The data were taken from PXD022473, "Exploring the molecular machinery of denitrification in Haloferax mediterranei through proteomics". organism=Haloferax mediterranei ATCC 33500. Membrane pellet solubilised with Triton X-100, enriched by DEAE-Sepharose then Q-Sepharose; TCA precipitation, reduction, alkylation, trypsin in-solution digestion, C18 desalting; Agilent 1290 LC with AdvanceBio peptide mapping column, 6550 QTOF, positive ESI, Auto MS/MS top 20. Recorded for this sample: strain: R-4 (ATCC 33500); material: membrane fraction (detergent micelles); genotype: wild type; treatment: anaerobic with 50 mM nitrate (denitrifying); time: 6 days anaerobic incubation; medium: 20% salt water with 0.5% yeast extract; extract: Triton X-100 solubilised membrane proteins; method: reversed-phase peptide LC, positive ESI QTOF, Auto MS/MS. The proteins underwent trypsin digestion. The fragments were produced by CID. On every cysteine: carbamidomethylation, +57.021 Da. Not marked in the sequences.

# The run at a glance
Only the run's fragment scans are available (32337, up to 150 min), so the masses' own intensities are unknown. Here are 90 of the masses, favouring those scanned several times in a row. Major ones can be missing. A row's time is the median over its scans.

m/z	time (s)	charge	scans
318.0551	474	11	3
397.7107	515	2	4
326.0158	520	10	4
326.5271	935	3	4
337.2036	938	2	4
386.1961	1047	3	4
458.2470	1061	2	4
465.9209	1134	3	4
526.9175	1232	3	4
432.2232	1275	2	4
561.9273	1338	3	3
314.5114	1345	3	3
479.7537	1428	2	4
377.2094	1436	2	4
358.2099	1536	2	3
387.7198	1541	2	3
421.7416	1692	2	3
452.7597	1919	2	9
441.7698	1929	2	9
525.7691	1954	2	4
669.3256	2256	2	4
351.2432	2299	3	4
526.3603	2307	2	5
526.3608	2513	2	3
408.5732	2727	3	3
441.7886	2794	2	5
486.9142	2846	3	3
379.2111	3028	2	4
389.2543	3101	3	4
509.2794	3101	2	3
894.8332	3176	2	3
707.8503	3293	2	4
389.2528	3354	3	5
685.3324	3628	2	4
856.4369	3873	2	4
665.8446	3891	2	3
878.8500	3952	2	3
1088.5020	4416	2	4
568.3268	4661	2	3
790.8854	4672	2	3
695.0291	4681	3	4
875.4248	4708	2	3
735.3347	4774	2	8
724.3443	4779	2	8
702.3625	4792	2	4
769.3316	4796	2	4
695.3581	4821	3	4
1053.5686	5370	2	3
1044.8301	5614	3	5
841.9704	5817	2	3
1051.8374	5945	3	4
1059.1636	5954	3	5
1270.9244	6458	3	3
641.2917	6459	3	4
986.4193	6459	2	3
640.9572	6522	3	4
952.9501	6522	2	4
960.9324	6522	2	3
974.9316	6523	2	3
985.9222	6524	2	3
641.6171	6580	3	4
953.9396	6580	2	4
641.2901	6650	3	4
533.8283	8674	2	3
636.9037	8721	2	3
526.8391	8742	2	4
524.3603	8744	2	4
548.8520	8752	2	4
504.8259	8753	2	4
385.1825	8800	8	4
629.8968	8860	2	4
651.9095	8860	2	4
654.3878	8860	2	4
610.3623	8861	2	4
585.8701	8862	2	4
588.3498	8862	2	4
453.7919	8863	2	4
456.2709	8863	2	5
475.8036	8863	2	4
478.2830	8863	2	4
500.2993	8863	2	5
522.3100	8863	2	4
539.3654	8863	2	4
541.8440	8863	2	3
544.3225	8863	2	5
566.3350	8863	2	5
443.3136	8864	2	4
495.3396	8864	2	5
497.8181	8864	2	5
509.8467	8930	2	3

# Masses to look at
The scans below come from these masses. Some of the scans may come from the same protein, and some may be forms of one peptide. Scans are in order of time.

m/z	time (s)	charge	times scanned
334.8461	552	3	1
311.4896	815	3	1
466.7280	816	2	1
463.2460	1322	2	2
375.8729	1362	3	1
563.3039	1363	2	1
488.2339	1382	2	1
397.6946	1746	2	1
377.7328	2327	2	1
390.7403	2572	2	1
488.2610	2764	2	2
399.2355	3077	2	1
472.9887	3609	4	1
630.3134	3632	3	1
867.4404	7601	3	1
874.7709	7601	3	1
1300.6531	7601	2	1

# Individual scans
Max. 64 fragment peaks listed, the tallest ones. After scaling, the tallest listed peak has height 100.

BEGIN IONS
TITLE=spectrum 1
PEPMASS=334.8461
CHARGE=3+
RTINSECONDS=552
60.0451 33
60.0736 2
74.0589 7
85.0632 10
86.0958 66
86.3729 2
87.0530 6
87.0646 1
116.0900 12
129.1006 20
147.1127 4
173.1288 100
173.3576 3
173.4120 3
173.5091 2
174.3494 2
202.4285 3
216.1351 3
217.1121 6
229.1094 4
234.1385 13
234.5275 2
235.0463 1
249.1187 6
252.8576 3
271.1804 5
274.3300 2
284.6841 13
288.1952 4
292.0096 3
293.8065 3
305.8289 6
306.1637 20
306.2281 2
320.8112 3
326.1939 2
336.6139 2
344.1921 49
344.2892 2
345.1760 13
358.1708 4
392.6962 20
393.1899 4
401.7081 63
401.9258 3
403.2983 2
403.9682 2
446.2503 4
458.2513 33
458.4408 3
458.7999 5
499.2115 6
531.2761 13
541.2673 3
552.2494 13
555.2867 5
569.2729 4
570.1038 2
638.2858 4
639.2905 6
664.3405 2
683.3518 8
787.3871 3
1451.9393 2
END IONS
Possible identities:
* SLDRPAESK: 95%
Labelled peaks: [(173.13, "a(2)"), (86.10, "immonium L/I"), (401.71, "y(7)++"), (344.19, "y(6)++"), (60.05, "a(1)"), (458.25, "y(8)++"), (392.70, "y(7)-H2O++"), (129.10, "y(1)-H2O"), (531.28, "y(5)"), (345.18, "y(3)-H2O"), (74.06, "y(1)++"), (147.11, "y(1)"), (393.19, "y(7)-NH3++"), (216.14, "y(2)-H2O")]

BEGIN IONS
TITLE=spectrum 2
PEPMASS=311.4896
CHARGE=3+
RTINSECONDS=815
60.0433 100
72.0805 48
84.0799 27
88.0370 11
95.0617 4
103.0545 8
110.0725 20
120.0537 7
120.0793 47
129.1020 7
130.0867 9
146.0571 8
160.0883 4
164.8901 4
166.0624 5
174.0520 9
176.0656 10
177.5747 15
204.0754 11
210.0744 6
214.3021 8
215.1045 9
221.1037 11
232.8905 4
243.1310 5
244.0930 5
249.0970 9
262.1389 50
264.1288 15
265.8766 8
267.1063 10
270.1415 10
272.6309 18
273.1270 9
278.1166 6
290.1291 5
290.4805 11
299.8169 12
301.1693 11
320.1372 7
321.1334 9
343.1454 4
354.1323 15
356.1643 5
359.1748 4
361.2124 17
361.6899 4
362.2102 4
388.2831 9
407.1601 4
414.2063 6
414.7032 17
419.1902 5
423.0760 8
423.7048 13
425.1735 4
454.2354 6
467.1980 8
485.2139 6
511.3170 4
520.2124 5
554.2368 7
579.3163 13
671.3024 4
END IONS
Possible identities:
* SEHAFVDK: 85%
Labelled peaks: [(60.04, "a(1)"), (262.14, "y(2)"), (72.08, "immonium V"), (120.08, "immonium F"), (84.08, "immonium K-NH3"), (110.07, "immonium H"), (361.21, "y(3)"), (414.70, "y(7)-NH3++"), (177.57, "b(3)++"), (579.32, "y(5)"), (267.11, "int. EH"), (249.10, "int. EH-H2O"), (215.10, "int. VD"), (130.09, "y(1)-NH3"), (554.24, "b(5)-H2O"), (129.10, "y(1)-H2O"), (414.21, "y(7)-H2O++"), (485.21, "int. EHAF"), (671.30, "b(6)"), (407.16, "b(4)-H2O"), (425.17, "b(4)")]

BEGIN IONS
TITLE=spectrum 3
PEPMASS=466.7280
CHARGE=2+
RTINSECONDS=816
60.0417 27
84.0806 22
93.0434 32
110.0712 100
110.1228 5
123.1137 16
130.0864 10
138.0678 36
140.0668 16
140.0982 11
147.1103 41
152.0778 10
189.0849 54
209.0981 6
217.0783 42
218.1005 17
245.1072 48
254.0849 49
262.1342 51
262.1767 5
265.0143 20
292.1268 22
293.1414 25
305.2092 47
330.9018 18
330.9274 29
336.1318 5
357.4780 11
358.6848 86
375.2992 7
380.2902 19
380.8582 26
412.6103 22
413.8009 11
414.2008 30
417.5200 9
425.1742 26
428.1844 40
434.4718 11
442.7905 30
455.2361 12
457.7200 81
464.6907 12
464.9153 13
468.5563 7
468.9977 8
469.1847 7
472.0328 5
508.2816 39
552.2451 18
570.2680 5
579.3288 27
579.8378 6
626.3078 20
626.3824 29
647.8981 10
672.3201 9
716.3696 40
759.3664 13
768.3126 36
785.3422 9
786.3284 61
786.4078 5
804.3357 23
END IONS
Possible identities:
* SEHAFVDK: 65%
Labelled peaks: [(110.07, "immonium H"), (358.68, "y(6)++"), (457.72, "p-H2O++"), (786.33, "b(7)"), (189.08, "a(2)"), (262.13, "y(2)"), (245.11, "y(2)-NH3"), (217.08, "b(2)"), (147.11, "y(1)"), (716.37, "y(6)"), (768.31, "b(7)-H2O"), (414.20, "y(7)-H2O++"), (425.17, "b(4)"), (84.08, "immonium K-NH3"), (455.24, "int. HAFV"), (130.09, "y(1)-NH3"), (336.13, "b(3)-H2O")]

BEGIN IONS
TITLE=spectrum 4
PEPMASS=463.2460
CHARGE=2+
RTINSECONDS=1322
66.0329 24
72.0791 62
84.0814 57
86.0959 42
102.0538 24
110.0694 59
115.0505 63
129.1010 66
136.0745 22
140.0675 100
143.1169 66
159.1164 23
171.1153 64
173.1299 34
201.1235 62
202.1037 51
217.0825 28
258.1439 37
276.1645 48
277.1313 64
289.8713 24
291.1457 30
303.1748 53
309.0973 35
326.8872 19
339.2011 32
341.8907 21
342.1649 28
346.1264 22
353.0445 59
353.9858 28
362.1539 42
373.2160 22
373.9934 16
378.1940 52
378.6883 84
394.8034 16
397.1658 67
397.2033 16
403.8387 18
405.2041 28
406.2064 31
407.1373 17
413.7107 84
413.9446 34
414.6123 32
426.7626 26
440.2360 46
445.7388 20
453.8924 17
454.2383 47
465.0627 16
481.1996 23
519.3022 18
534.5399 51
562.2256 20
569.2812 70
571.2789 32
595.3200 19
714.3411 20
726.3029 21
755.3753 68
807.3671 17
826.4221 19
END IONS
Possible identities:
* VASVEHGAR: 99%
Labelled peaks: [(413.71, "y(8)++"), (569.28, "y(5)"), (755.38, "y(7)"), (143.12, "a(2)"), (171.12, "b(2)"), (72.08, "immonium V"), (110.07, "immonium H"), (303.17, "y(3)"), (378.19, "y(7)++"), (454.24, "p-H2O++"), (440.24, "y(4)"), (258.14, "b(3)"), (339.20, "b(4)-H2O"), (405.20, "y(8)-NH3++"), (102.05, "immonium E"), (826.42, "y(8)")]

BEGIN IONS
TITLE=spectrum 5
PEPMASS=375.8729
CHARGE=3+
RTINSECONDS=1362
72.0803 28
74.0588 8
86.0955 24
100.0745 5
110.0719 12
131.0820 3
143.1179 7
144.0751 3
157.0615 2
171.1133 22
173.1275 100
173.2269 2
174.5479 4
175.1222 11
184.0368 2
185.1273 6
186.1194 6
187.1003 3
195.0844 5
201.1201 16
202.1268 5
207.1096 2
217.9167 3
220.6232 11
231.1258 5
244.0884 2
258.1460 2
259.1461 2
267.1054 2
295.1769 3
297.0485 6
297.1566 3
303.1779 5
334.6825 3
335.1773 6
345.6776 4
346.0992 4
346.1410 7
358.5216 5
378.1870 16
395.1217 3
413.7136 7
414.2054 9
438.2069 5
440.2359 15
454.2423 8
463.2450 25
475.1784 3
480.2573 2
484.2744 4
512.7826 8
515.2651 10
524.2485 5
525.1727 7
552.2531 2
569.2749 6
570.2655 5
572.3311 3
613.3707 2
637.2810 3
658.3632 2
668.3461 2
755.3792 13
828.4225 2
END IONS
Compared with scan 4, this peptide measures about 200.12 Da heavier. The peaks in common include scan 4's y(3), y(4), y(5), y(7), y(7)++ and y(8)++.
Possible identities:
* TVVASVEHGAR: 99%
Labelled peaks: [(173.13, "a(2)"), (72.08, "immonium V"), (463.25, "y(9)++"), (171.11, "int. VA"), (378.19, "y(7)++"), (201.12, "b(2)"), (440.24, "y(4)"), (755.38, "y(7)"), (110.07, "immonium H"), (175.12, "y(1)"), (220.62, "y(4)++"), (74.06, "a(1)"), (454.24, "y(9)-H2O++"), (512.78, "y(10)++"), (413.71, "y(8)++"), (143.12, "int. VA-CO"), (569.27, "y(5)"), (303.18, "y(3)"), (334.68, "y(6)++"), (552.25, "y(5)-NH3"), (258.15, "int. VAS"), (668.35, "y(6)")]

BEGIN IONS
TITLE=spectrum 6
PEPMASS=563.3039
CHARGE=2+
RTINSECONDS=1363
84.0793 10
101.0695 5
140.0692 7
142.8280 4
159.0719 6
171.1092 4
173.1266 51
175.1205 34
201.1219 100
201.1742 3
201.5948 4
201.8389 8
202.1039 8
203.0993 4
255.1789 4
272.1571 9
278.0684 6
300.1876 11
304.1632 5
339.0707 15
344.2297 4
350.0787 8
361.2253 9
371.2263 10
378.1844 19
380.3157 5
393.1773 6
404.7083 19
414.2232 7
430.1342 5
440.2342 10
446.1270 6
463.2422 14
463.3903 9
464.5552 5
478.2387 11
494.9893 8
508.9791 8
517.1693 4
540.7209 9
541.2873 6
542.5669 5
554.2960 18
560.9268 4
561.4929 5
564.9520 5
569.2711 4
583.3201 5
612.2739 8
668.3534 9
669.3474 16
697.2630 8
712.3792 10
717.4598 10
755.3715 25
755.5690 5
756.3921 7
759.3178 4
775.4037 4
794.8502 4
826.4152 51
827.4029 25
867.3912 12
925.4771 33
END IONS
The same neutral mass as scan 5, at another charge and at about the same time. Recurring here: that scan's b(2), y(1), y(4), y(5), y(6), y(7), y(7)++ and y(9)++.
Possible identities:
* TVVASVEHGAR: 99%
Labelled peaks: [(201.12, "b(2)"), (826.42, "y(8)"), (173.13, "a(2)"), (175.12, "y(1)"), (925.48, "y(9)"), (755.37, "y(7)"), (378.18, "y(7)++"), (404.71, "y(8)-H2O++"), (554.30, "p-H2O++"), (463.24, "y(9)++"), (300.19, "b(3)"), (440.23, "y(4)"), (371.23, "b(4)"), (668.35, "y(6)"), (569.27, "y(5)")]

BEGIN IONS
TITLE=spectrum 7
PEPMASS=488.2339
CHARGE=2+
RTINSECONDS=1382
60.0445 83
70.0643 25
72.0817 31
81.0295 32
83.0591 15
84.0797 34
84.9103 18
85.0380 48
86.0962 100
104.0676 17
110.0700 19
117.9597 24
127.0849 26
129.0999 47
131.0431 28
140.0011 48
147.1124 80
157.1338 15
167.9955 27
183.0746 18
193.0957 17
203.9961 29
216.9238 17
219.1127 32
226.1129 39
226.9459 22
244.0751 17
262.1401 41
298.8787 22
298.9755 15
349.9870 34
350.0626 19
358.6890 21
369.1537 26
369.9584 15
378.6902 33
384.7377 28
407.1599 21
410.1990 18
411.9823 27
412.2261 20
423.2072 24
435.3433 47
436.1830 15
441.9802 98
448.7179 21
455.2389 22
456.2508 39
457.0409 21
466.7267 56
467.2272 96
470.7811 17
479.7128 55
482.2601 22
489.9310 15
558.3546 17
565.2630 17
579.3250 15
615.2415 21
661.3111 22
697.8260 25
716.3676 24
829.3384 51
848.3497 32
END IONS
Possible identities:
* [Carbamyl]-SEHAFVDK: 60%
Labelled peaks: [(60.04, "immonium S"), (147.11, "y(1)"), (479.71, "p-NH3++"), (829.34, "b(7)"), (129.10, "y(1)-H2O"), (262.14, "y(2)"), (84.08, "immonium K-NH3"), (72.08, "immonium V"), (131.04, "b(1)"), (369.15, "a(3)"), (716.37, "y(6)"), (423.21, "y(7)++"), (455.24, "int. HAFV"), (358.69, "y(6)++"), (615.24, "b(5)"), (110.07, "immonium H"), (579.33, "y(5)")]

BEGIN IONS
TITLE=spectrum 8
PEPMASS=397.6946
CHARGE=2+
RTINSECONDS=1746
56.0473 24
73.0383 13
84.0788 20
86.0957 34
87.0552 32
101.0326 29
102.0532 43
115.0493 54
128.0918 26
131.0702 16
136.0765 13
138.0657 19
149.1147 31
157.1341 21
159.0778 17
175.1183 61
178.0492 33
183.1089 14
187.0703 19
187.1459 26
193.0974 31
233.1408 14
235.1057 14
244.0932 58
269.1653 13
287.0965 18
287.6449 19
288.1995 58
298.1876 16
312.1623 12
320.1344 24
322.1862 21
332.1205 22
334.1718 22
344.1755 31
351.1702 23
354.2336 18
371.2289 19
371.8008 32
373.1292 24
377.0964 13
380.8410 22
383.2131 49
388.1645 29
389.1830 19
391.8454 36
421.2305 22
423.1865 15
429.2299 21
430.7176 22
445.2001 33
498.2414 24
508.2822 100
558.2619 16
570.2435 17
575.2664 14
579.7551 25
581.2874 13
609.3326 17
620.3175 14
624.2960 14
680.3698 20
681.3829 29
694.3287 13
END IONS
Possible identities:
* [Carbamyl]-GGEGYLR: 65%
Labelled peaks: [(508.28, "y(4)"), (175.12, "y(1)"), (288.20, "y(2)"), (102.05, "immonium E"), (86.10, "immonium L/I"), (101.03, "b(1)"), (334.17, "int. GYL"), (389.18, "p-NH3++"), (287.10, "b(3)"), (136.08, "immonium Y"), (73.04, "a(1)")]

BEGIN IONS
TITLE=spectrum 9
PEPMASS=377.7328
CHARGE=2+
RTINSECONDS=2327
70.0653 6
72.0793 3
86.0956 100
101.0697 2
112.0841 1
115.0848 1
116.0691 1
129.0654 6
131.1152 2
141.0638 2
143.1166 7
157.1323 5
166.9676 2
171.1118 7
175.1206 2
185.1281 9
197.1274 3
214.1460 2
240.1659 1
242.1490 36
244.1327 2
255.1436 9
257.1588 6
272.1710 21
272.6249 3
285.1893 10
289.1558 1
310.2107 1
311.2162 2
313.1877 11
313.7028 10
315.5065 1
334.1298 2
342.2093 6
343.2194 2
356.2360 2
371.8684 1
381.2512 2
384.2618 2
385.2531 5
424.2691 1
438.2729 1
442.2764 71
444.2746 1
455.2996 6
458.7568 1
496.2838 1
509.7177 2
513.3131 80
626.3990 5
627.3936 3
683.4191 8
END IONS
Possible identities:
* AGLAGIPR: 99%
Labelled peaks: [(86.10, "immonium L/I"), (513.31, "y(5)"), (442.28, "y(4)"), (242.15, "b(3)"), (272.17, "y(2)"), (313.19, "b(4)"), (285.19, "a(4)"), (313.70, "y(6)++"), (185.13, "int. LA"), (255.14, "y(2)-NH3"), (683.42, "y(7)"), (171.11, "int. GL"), (143.12, "int. GL-CO"), (257.16, "y(5)++"), (342.21, "y(7)++"), (70.07, "immonium P"), (129.07, "b(2)"), (626.40, "y(6)"), (385.25, "y(3)"), (157.13, "int. LA-CO"), (101.07, "a(2)"), (175.12, "y(1)"), (424.27, "y(4)-H2O"), (496.28, "y(5)-NH3")]

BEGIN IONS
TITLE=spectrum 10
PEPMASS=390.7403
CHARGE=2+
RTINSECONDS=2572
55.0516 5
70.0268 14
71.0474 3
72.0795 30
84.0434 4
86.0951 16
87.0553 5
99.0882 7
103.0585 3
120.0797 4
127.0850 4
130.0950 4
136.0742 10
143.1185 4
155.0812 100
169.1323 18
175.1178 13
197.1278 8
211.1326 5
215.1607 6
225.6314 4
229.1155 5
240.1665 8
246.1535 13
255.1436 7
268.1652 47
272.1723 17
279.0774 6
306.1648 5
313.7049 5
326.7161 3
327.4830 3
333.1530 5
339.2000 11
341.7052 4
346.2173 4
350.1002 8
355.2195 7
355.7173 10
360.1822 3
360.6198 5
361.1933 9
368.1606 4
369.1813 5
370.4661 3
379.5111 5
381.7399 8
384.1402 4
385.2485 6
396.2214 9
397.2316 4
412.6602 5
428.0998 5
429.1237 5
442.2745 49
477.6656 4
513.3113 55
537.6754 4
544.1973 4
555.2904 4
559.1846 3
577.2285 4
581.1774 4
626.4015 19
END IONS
Against scan 9, the neutral mass is about 26.01 Da heavier. Recurring here: that scan's y(1), y(2), y(3), y(4), y(5), y(6) and y(6)++. Shifted by that mass: that scan's b(2) to 155.08, b(3) to 268.17, b(4) to 339.20.
Possible identities:
* [Delta:H(2)C(2)]-AGLAGIPR: 85%
Labelled peaks: [(155.08, "b(2)"), (513.31, "y(5)"), (442.27, "y(4)"), (268.17, "b(3)"), (626.40, "y(6)"), (272.17, "y(2)"), (86.10, "immonium L/I"), (175.12, "y(1)"), (339.20, "b(4)"), (396.22, "b(5)"), (240.17, "a(3)"), (381.74, "p-H2O++"), (255.14, "y(2)-NH3"), (385.25, "y(3)"), (313.70, "y(6)++"), (127.09, "a(2)")]

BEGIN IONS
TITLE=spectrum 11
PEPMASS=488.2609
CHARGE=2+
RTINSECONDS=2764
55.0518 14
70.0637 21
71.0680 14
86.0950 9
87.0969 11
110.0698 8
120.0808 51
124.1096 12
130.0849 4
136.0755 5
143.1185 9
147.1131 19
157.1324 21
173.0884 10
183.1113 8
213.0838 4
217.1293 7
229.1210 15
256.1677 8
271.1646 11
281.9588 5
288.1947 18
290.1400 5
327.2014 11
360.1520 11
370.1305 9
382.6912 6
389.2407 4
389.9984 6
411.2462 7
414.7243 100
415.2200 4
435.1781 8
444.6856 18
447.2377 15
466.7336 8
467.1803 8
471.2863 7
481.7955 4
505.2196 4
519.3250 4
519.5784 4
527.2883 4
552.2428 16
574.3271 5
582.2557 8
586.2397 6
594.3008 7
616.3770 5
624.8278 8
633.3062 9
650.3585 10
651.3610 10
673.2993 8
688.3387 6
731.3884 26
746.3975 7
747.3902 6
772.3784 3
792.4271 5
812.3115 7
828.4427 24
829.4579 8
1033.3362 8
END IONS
Possible identities:
* FPDEAGVIK: 95%
Labelled peaks: [(414.72, "y(8)++"), (120.08, "immonium F"), (731.39, "y(7)"), (828.44, "y(8)"), (70.06, "immonium P"), (147.11, "y(1)"), (360.15, "b(3)"), (86.10, "immonium L/I"), (217.13, "a(2)"), (130.08, "y(1)-NH3")]

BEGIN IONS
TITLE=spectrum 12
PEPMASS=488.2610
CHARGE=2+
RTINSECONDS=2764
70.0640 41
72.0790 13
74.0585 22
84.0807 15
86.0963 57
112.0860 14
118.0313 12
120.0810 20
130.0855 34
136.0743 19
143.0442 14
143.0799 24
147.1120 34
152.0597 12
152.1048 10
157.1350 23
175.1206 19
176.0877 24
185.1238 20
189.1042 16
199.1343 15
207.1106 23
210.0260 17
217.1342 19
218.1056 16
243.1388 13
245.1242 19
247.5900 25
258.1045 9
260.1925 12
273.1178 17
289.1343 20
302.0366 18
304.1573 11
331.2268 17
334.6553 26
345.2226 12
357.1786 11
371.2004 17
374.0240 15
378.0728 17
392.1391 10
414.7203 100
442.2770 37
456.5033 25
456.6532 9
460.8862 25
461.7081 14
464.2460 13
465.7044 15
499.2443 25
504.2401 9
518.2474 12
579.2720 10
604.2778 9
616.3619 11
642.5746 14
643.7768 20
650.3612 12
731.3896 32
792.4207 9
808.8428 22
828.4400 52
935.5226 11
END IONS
The same precursor as scan 11 and at about the same time. Shared peaks include that scan's y(1), y(7), y(8) and y(8)++.
Possible identities:
* FPDEAGVIK: 95%
Labelled peaks: [(414.72, "y(8)++"), (86.10, "immonium L/I"), (828.44, "y(8)"), (70.06, "immonium P"), (130.09, "y(1)-NH3"), (147.11, "y(1)"), (731.39, "y(7)"), (120.08, "immonium F"), (245.12, "b(2)"), (217.13, "a(2)"), (84.08, "immonium K-NH3"), (72.08, "immonium V"), (260.19, "y(2)"), (616.36, "y(6)"), (258.10, "int. EAG")]

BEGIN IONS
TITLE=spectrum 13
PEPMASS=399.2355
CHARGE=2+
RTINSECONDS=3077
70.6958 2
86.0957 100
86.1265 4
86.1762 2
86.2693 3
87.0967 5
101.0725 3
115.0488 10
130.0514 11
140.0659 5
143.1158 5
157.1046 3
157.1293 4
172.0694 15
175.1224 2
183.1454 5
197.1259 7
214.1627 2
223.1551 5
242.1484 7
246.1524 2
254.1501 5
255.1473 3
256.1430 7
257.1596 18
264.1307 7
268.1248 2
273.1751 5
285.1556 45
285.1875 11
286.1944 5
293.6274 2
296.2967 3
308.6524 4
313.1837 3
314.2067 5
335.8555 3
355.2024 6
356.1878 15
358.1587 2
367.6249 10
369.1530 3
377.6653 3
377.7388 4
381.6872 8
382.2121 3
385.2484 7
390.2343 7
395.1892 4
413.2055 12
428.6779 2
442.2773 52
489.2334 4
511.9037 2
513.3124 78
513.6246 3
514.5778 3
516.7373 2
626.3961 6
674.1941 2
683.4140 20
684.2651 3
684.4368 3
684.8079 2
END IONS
Against scan 9, this peptide measures about 43.01 Da heavier. The peaks in common include scan 9's y(1), y(3), y(4), y(5), y(5)++, y(6) and y(7). Moved by the same mass: scan 9's b(2) to 172.07, b(3) to 285.16, b(4) to 356.19.
Possible identities:
* [Carbamyl]-AGLAGIPR: 90%
Labelled peaks: [(86.10, "immonium L/I"), (513.31, "y(5)"), (442.28, "y(4)"), (285.16, "b(3)"), (683.41, "y(7)"), (257.16, "y(5)++"), (356.19, "b(4)"), (172.07, "b(2)"), (115.05, "b(1)"), (242.15, "int. GLA"), (385.25, "y(3)"), (390.23, "p-H2O++"), (626.40, "y(6)"), (255.15, "y(2)-NH3"), (175.12, "y(1)")]

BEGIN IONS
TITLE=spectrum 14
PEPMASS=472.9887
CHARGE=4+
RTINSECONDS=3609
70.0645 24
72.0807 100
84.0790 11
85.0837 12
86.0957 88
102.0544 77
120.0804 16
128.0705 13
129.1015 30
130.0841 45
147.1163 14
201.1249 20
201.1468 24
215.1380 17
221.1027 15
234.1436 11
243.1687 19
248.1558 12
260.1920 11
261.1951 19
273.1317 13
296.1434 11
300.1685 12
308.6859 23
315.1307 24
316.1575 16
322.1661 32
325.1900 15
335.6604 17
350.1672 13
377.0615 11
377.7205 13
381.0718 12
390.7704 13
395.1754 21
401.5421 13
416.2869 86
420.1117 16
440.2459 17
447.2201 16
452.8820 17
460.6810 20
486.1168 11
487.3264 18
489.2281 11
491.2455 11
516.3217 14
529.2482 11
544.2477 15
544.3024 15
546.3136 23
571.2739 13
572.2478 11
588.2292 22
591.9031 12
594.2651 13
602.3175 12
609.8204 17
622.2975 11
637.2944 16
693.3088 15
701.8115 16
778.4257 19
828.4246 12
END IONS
Possible identities:
* SEHAFVDKFPDEAGVIK: 90%
Labelled peaks: [(72.08, "immonium V"), (86.10, "immonium L/I"), (416.29, "y(4)"), (102.05, "immonium E"), (130.08, "y(1)-NH3"), (129.10, "y(1)-H2O"), (70.06, "immonium P"), (308.69, "y(6)++"), (243.17, "y(2)-NH3"), (487.33, "y(5)"), (609.82, "y(11)++"), (120.08, "immonium F"), (701.81, "b(12)++"), (637.29, "b(11)++"), (693.31, "b(12)-NH3++"), (544.25, "a(5)"), (571.27, "b(10)-NH3++"), (828.42, "y(15)-NH3++"), (300.17, "y(6)-NH3++"), (260.19, "y(2)"), (572.25, "b(5)")]

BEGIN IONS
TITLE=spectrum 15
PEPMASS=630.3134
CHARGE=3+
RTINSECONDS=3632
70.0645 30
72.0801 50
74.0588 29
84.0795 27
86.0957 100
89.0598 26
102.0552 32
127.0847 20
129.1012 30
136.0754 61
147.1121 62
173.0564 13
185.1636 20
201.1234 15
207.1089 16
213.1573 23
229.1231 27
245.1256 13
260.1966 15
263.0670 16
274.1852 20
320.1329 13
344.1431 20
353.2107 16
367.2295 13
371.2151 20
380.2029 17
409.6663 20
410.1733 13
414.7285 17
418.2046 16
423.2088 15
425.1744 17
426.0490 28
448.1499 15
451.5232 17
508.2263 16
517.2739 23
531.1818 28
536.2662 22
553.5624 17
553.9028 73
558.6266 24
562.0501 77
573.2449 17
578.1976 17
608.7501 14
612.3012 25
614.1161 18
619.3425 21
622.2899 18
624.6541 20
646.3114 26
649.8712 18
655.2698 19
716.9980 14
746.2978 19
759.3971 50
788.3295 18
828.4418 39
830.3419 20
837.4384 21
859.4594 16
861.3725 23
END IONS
Compared with scan 12, this peptide measures about 913.41 Da heavier. Recurring here: that scan's y(1), y(2), y(8) and y(8)++.
Possible identities:
* SEHAFVDKFPDEAGVIK: 70%
Labelled peaks: [(86.10, "immonium L/I"), (147.11, "y(1)"), (759.40, "y(14)-H2O++"), (72.08, "immonium V"), (828.44, "y(8)"), (102.06, "immonium E"), (70.06, "immonium P"), (129.10, "y(1)-H2O"), (74.06, "y(1)++"), (84.08, "immonium K-NH3"), (624.65, "p-NH3+++"), (414.73, "y(8)++"), (425.17, "b(4)"), (260.20, "y(2)")]

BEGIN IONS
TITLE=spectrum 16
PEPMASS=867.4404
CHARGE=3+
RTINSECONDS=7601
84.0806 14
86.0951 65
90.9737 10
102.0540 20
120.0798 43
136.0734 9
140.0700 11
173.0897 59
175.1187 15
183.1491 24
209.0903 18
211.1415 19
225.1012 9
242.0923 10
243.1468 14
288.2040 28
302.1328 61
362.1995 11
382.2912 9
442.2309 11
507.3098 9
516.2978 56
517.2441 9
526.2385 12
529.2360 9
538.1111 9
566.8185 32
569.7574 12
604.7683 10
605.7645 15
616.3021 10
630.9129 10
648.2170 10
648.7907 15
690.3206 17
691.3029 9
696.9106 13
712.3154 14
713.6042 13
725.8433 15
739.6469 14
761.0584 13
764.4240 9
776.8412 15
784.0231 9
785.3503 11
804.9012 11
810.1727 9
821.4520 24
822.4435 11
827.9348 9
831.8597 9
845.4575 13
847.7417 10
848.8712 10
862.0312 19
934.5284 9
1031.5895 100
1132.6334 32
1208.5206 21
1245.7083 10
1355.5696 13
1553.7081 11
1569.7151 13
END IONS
Possible identities:
* TAEPQYQNFEFLTPIGSIFELR: 99%
Labelled peaks: [(1031.59, "y(9)"), (86.10, "immonium L/I"), (302.13, "b(3)"), (173.09, "b(2)"), (516.30, "y(9)++"), (120.08, "immonium F"), (566.82, "y(10)++"), (1132.63, "y(10)"), (288.20, "y(2)"), (821.45, "y(7)"), (183.15, "int. PI-CO"), (1208.52, "b(10)"), (102.05, "immonium E"), (211.14, "int. PI"), (690.32, "b(6)"), (175.12, "y(1)"), (1355.57, "b(11)"), (696.91, "y(12)++"), (1569.72, "b(13)"), (1245.71, "y(11)"), (136.07, "immonium Y"), (764.42, "y(6)"), (934.53, "y(8)")]

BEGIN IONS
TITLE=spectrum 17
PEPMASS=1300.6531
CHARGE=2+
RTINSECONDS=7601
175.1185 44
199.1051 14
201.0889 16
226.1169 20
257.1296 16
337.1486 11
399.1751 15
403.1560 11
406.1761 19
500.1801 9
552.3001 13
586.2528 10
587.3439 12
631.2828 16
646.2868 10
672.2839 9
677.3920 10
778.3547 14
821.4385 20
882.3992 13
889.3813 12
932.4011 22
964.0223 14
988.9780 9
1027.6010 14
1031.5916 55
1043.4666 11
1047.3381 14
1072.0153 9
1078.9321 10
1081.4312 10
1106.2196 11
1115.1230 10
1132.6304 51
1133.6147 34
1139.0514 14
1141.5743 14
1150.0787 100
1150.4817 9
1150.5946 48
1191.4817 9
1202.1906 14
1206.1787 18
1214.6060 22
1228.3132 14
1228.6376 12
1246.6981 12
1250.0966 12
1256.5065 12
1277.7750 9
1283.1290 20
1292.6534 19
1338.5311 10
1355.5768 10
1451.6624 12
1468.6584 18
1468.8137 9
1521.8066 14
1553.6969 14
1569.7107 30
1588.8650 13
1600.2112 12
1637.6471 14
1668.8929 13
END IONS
Same neutral mass as scan 16, in a different charge state and at about the same time. The peaks in common include scan 16's b(11), b(13), y(1), y(7), y(9) and y(10).
Possible identities:
* TAEPQYQNFEFLTPIGSIFELR: 90%
Labelled peaks: [(1150.08, "y(19)++"), (1031.59, "y(9)"), (1132.63, "y(10)"), (175.12, "y(1)"), (1569.71, "b(13)"), (932.40, "b(8)"), (1214.61, "y(20)++"), (821.44, "y(7)"), (1468.66, "b(12)"), (1141.57, "y(19)-NH3++"), (1521.81, "y(13)"), (1668.89, "y(14)"), (1250.10, "y(21)++"), (1451.66, "b(12)-NH3"), (1338.53, "b(11)-NH3"), (1355.58, "b(11)"), (677.39, "y(5)"), (1191.48, "b(10)-NH3"), (672.28, "b(6)-H2O")]

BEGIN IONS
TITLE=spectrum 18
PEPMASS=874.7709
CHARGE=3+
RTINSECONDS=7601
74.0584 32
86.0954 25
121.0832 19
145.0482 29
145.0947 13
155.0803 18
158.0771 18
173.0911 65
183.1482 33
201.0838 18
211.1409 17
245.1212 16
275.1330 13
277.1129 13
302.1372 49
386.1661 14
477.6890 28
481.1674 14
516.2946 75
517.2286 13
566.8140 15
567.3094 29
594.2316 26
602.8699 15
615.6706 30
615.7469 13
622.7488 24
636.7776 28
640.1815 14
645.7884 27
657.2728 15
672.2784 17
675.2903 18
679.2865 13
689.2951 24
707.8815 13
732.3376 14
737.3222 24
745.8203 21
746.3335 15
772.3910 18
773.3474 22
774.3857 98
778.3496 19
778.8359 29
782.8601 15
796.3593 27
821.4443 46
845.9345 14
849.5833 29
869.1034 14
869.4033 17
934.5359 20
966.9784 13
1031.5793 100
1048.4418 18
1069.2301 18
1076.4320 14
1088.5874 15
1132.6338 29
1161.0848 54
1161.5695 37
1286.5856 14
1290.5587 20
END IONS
Possible identities:
* TAEPQYQNFEFLTPIGSIFELR with a sodium ion in place of a proton (+21.982 Da) (unlocalised): 40%
Labelled peaks: [(1031.58, "y(9)"), (774.39, "y(19)+++"), (516.29, "y(9)++"), (173.09, "b(2)"), (1161.08, "y(19)++"), (302.14, "b(3)"), (821.44, "y(7)"), (74.06, "a(1)"), (1132.63, "y(10)"), (86.10, "immonium L/I"), (934.54, "y(8)"), (778.35, "int. PQYQNF"), (772.39, "y(13)++"), (155.08, "b(2)-H2O"), (566.81, "y(10)++"), (869.10, "p-NH3+++"), (845.93, "y(14)++"), (145.09, "a(2)"), (966.98, "y(16)++")]

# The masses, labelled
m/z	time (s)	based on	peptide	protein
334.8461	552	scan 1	SLDRPAESK	cbaA
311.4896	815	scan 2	SEHAFVDK	cbaA
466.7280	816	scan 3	SEHAFVDK (uncertain)	cbaA, if the peptide is right
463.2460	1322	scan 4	VASVEHGAR	cbaA
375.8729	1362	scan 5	TVVASVEHGAR	cbaA
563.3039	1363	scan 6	TVVASVEHGAR	cbaA
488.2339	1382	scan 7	[Carbamyl]-SEHAFVDK (uncertain)	cbaA, if the peptide is right
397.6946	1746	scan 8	[Carbamyl]-GGEGYLR (uncertain)	cbaA, if the peptide is right
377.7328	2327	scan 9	AGLAGIPR	cbaA
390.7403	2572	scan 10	[Delta:H(2)C(2)]-AGLAGIPR	cbaA
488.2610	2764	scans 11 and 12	FPDEAGVIK	cbaA
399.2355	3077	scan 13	[Carbamyl]-AGLAGIPR	cbaA
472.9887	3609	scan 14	SEHAFVDKFPDEAGVIK	cbaA
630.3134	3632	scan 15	SEHAFVDKFPDEAGVIK (uncertain)	cbaA, if the peptide is right
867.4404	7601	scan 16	TAEPQYQNFEFLTPIGSIFELR	cbaA
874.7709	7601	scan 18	TAEPQYQNFEFLTPIGSIFELR with a sodium ion in place of a proton (+21.982 Da) (unlocalised) (only a guess)	cbaA, if the peptide is right
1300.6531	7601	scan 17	TAEPQYQNFEFLTPIGSIFELR	cbaA

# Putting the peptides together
- Scans 1, 2, 4, 5, 6, 9, 10, 11, 12, 13, 14, 16 and 17: 8 peptides of B(O/a)3-type cytochrome-c oxidase subunit 1 (cbaA, I3R353). These scans cover residues 6-22, 89-97, 316-326, 441-448 and 450-471 of its 589 residues. Scans 3, 7, 8, 15 and 18 may belong here too.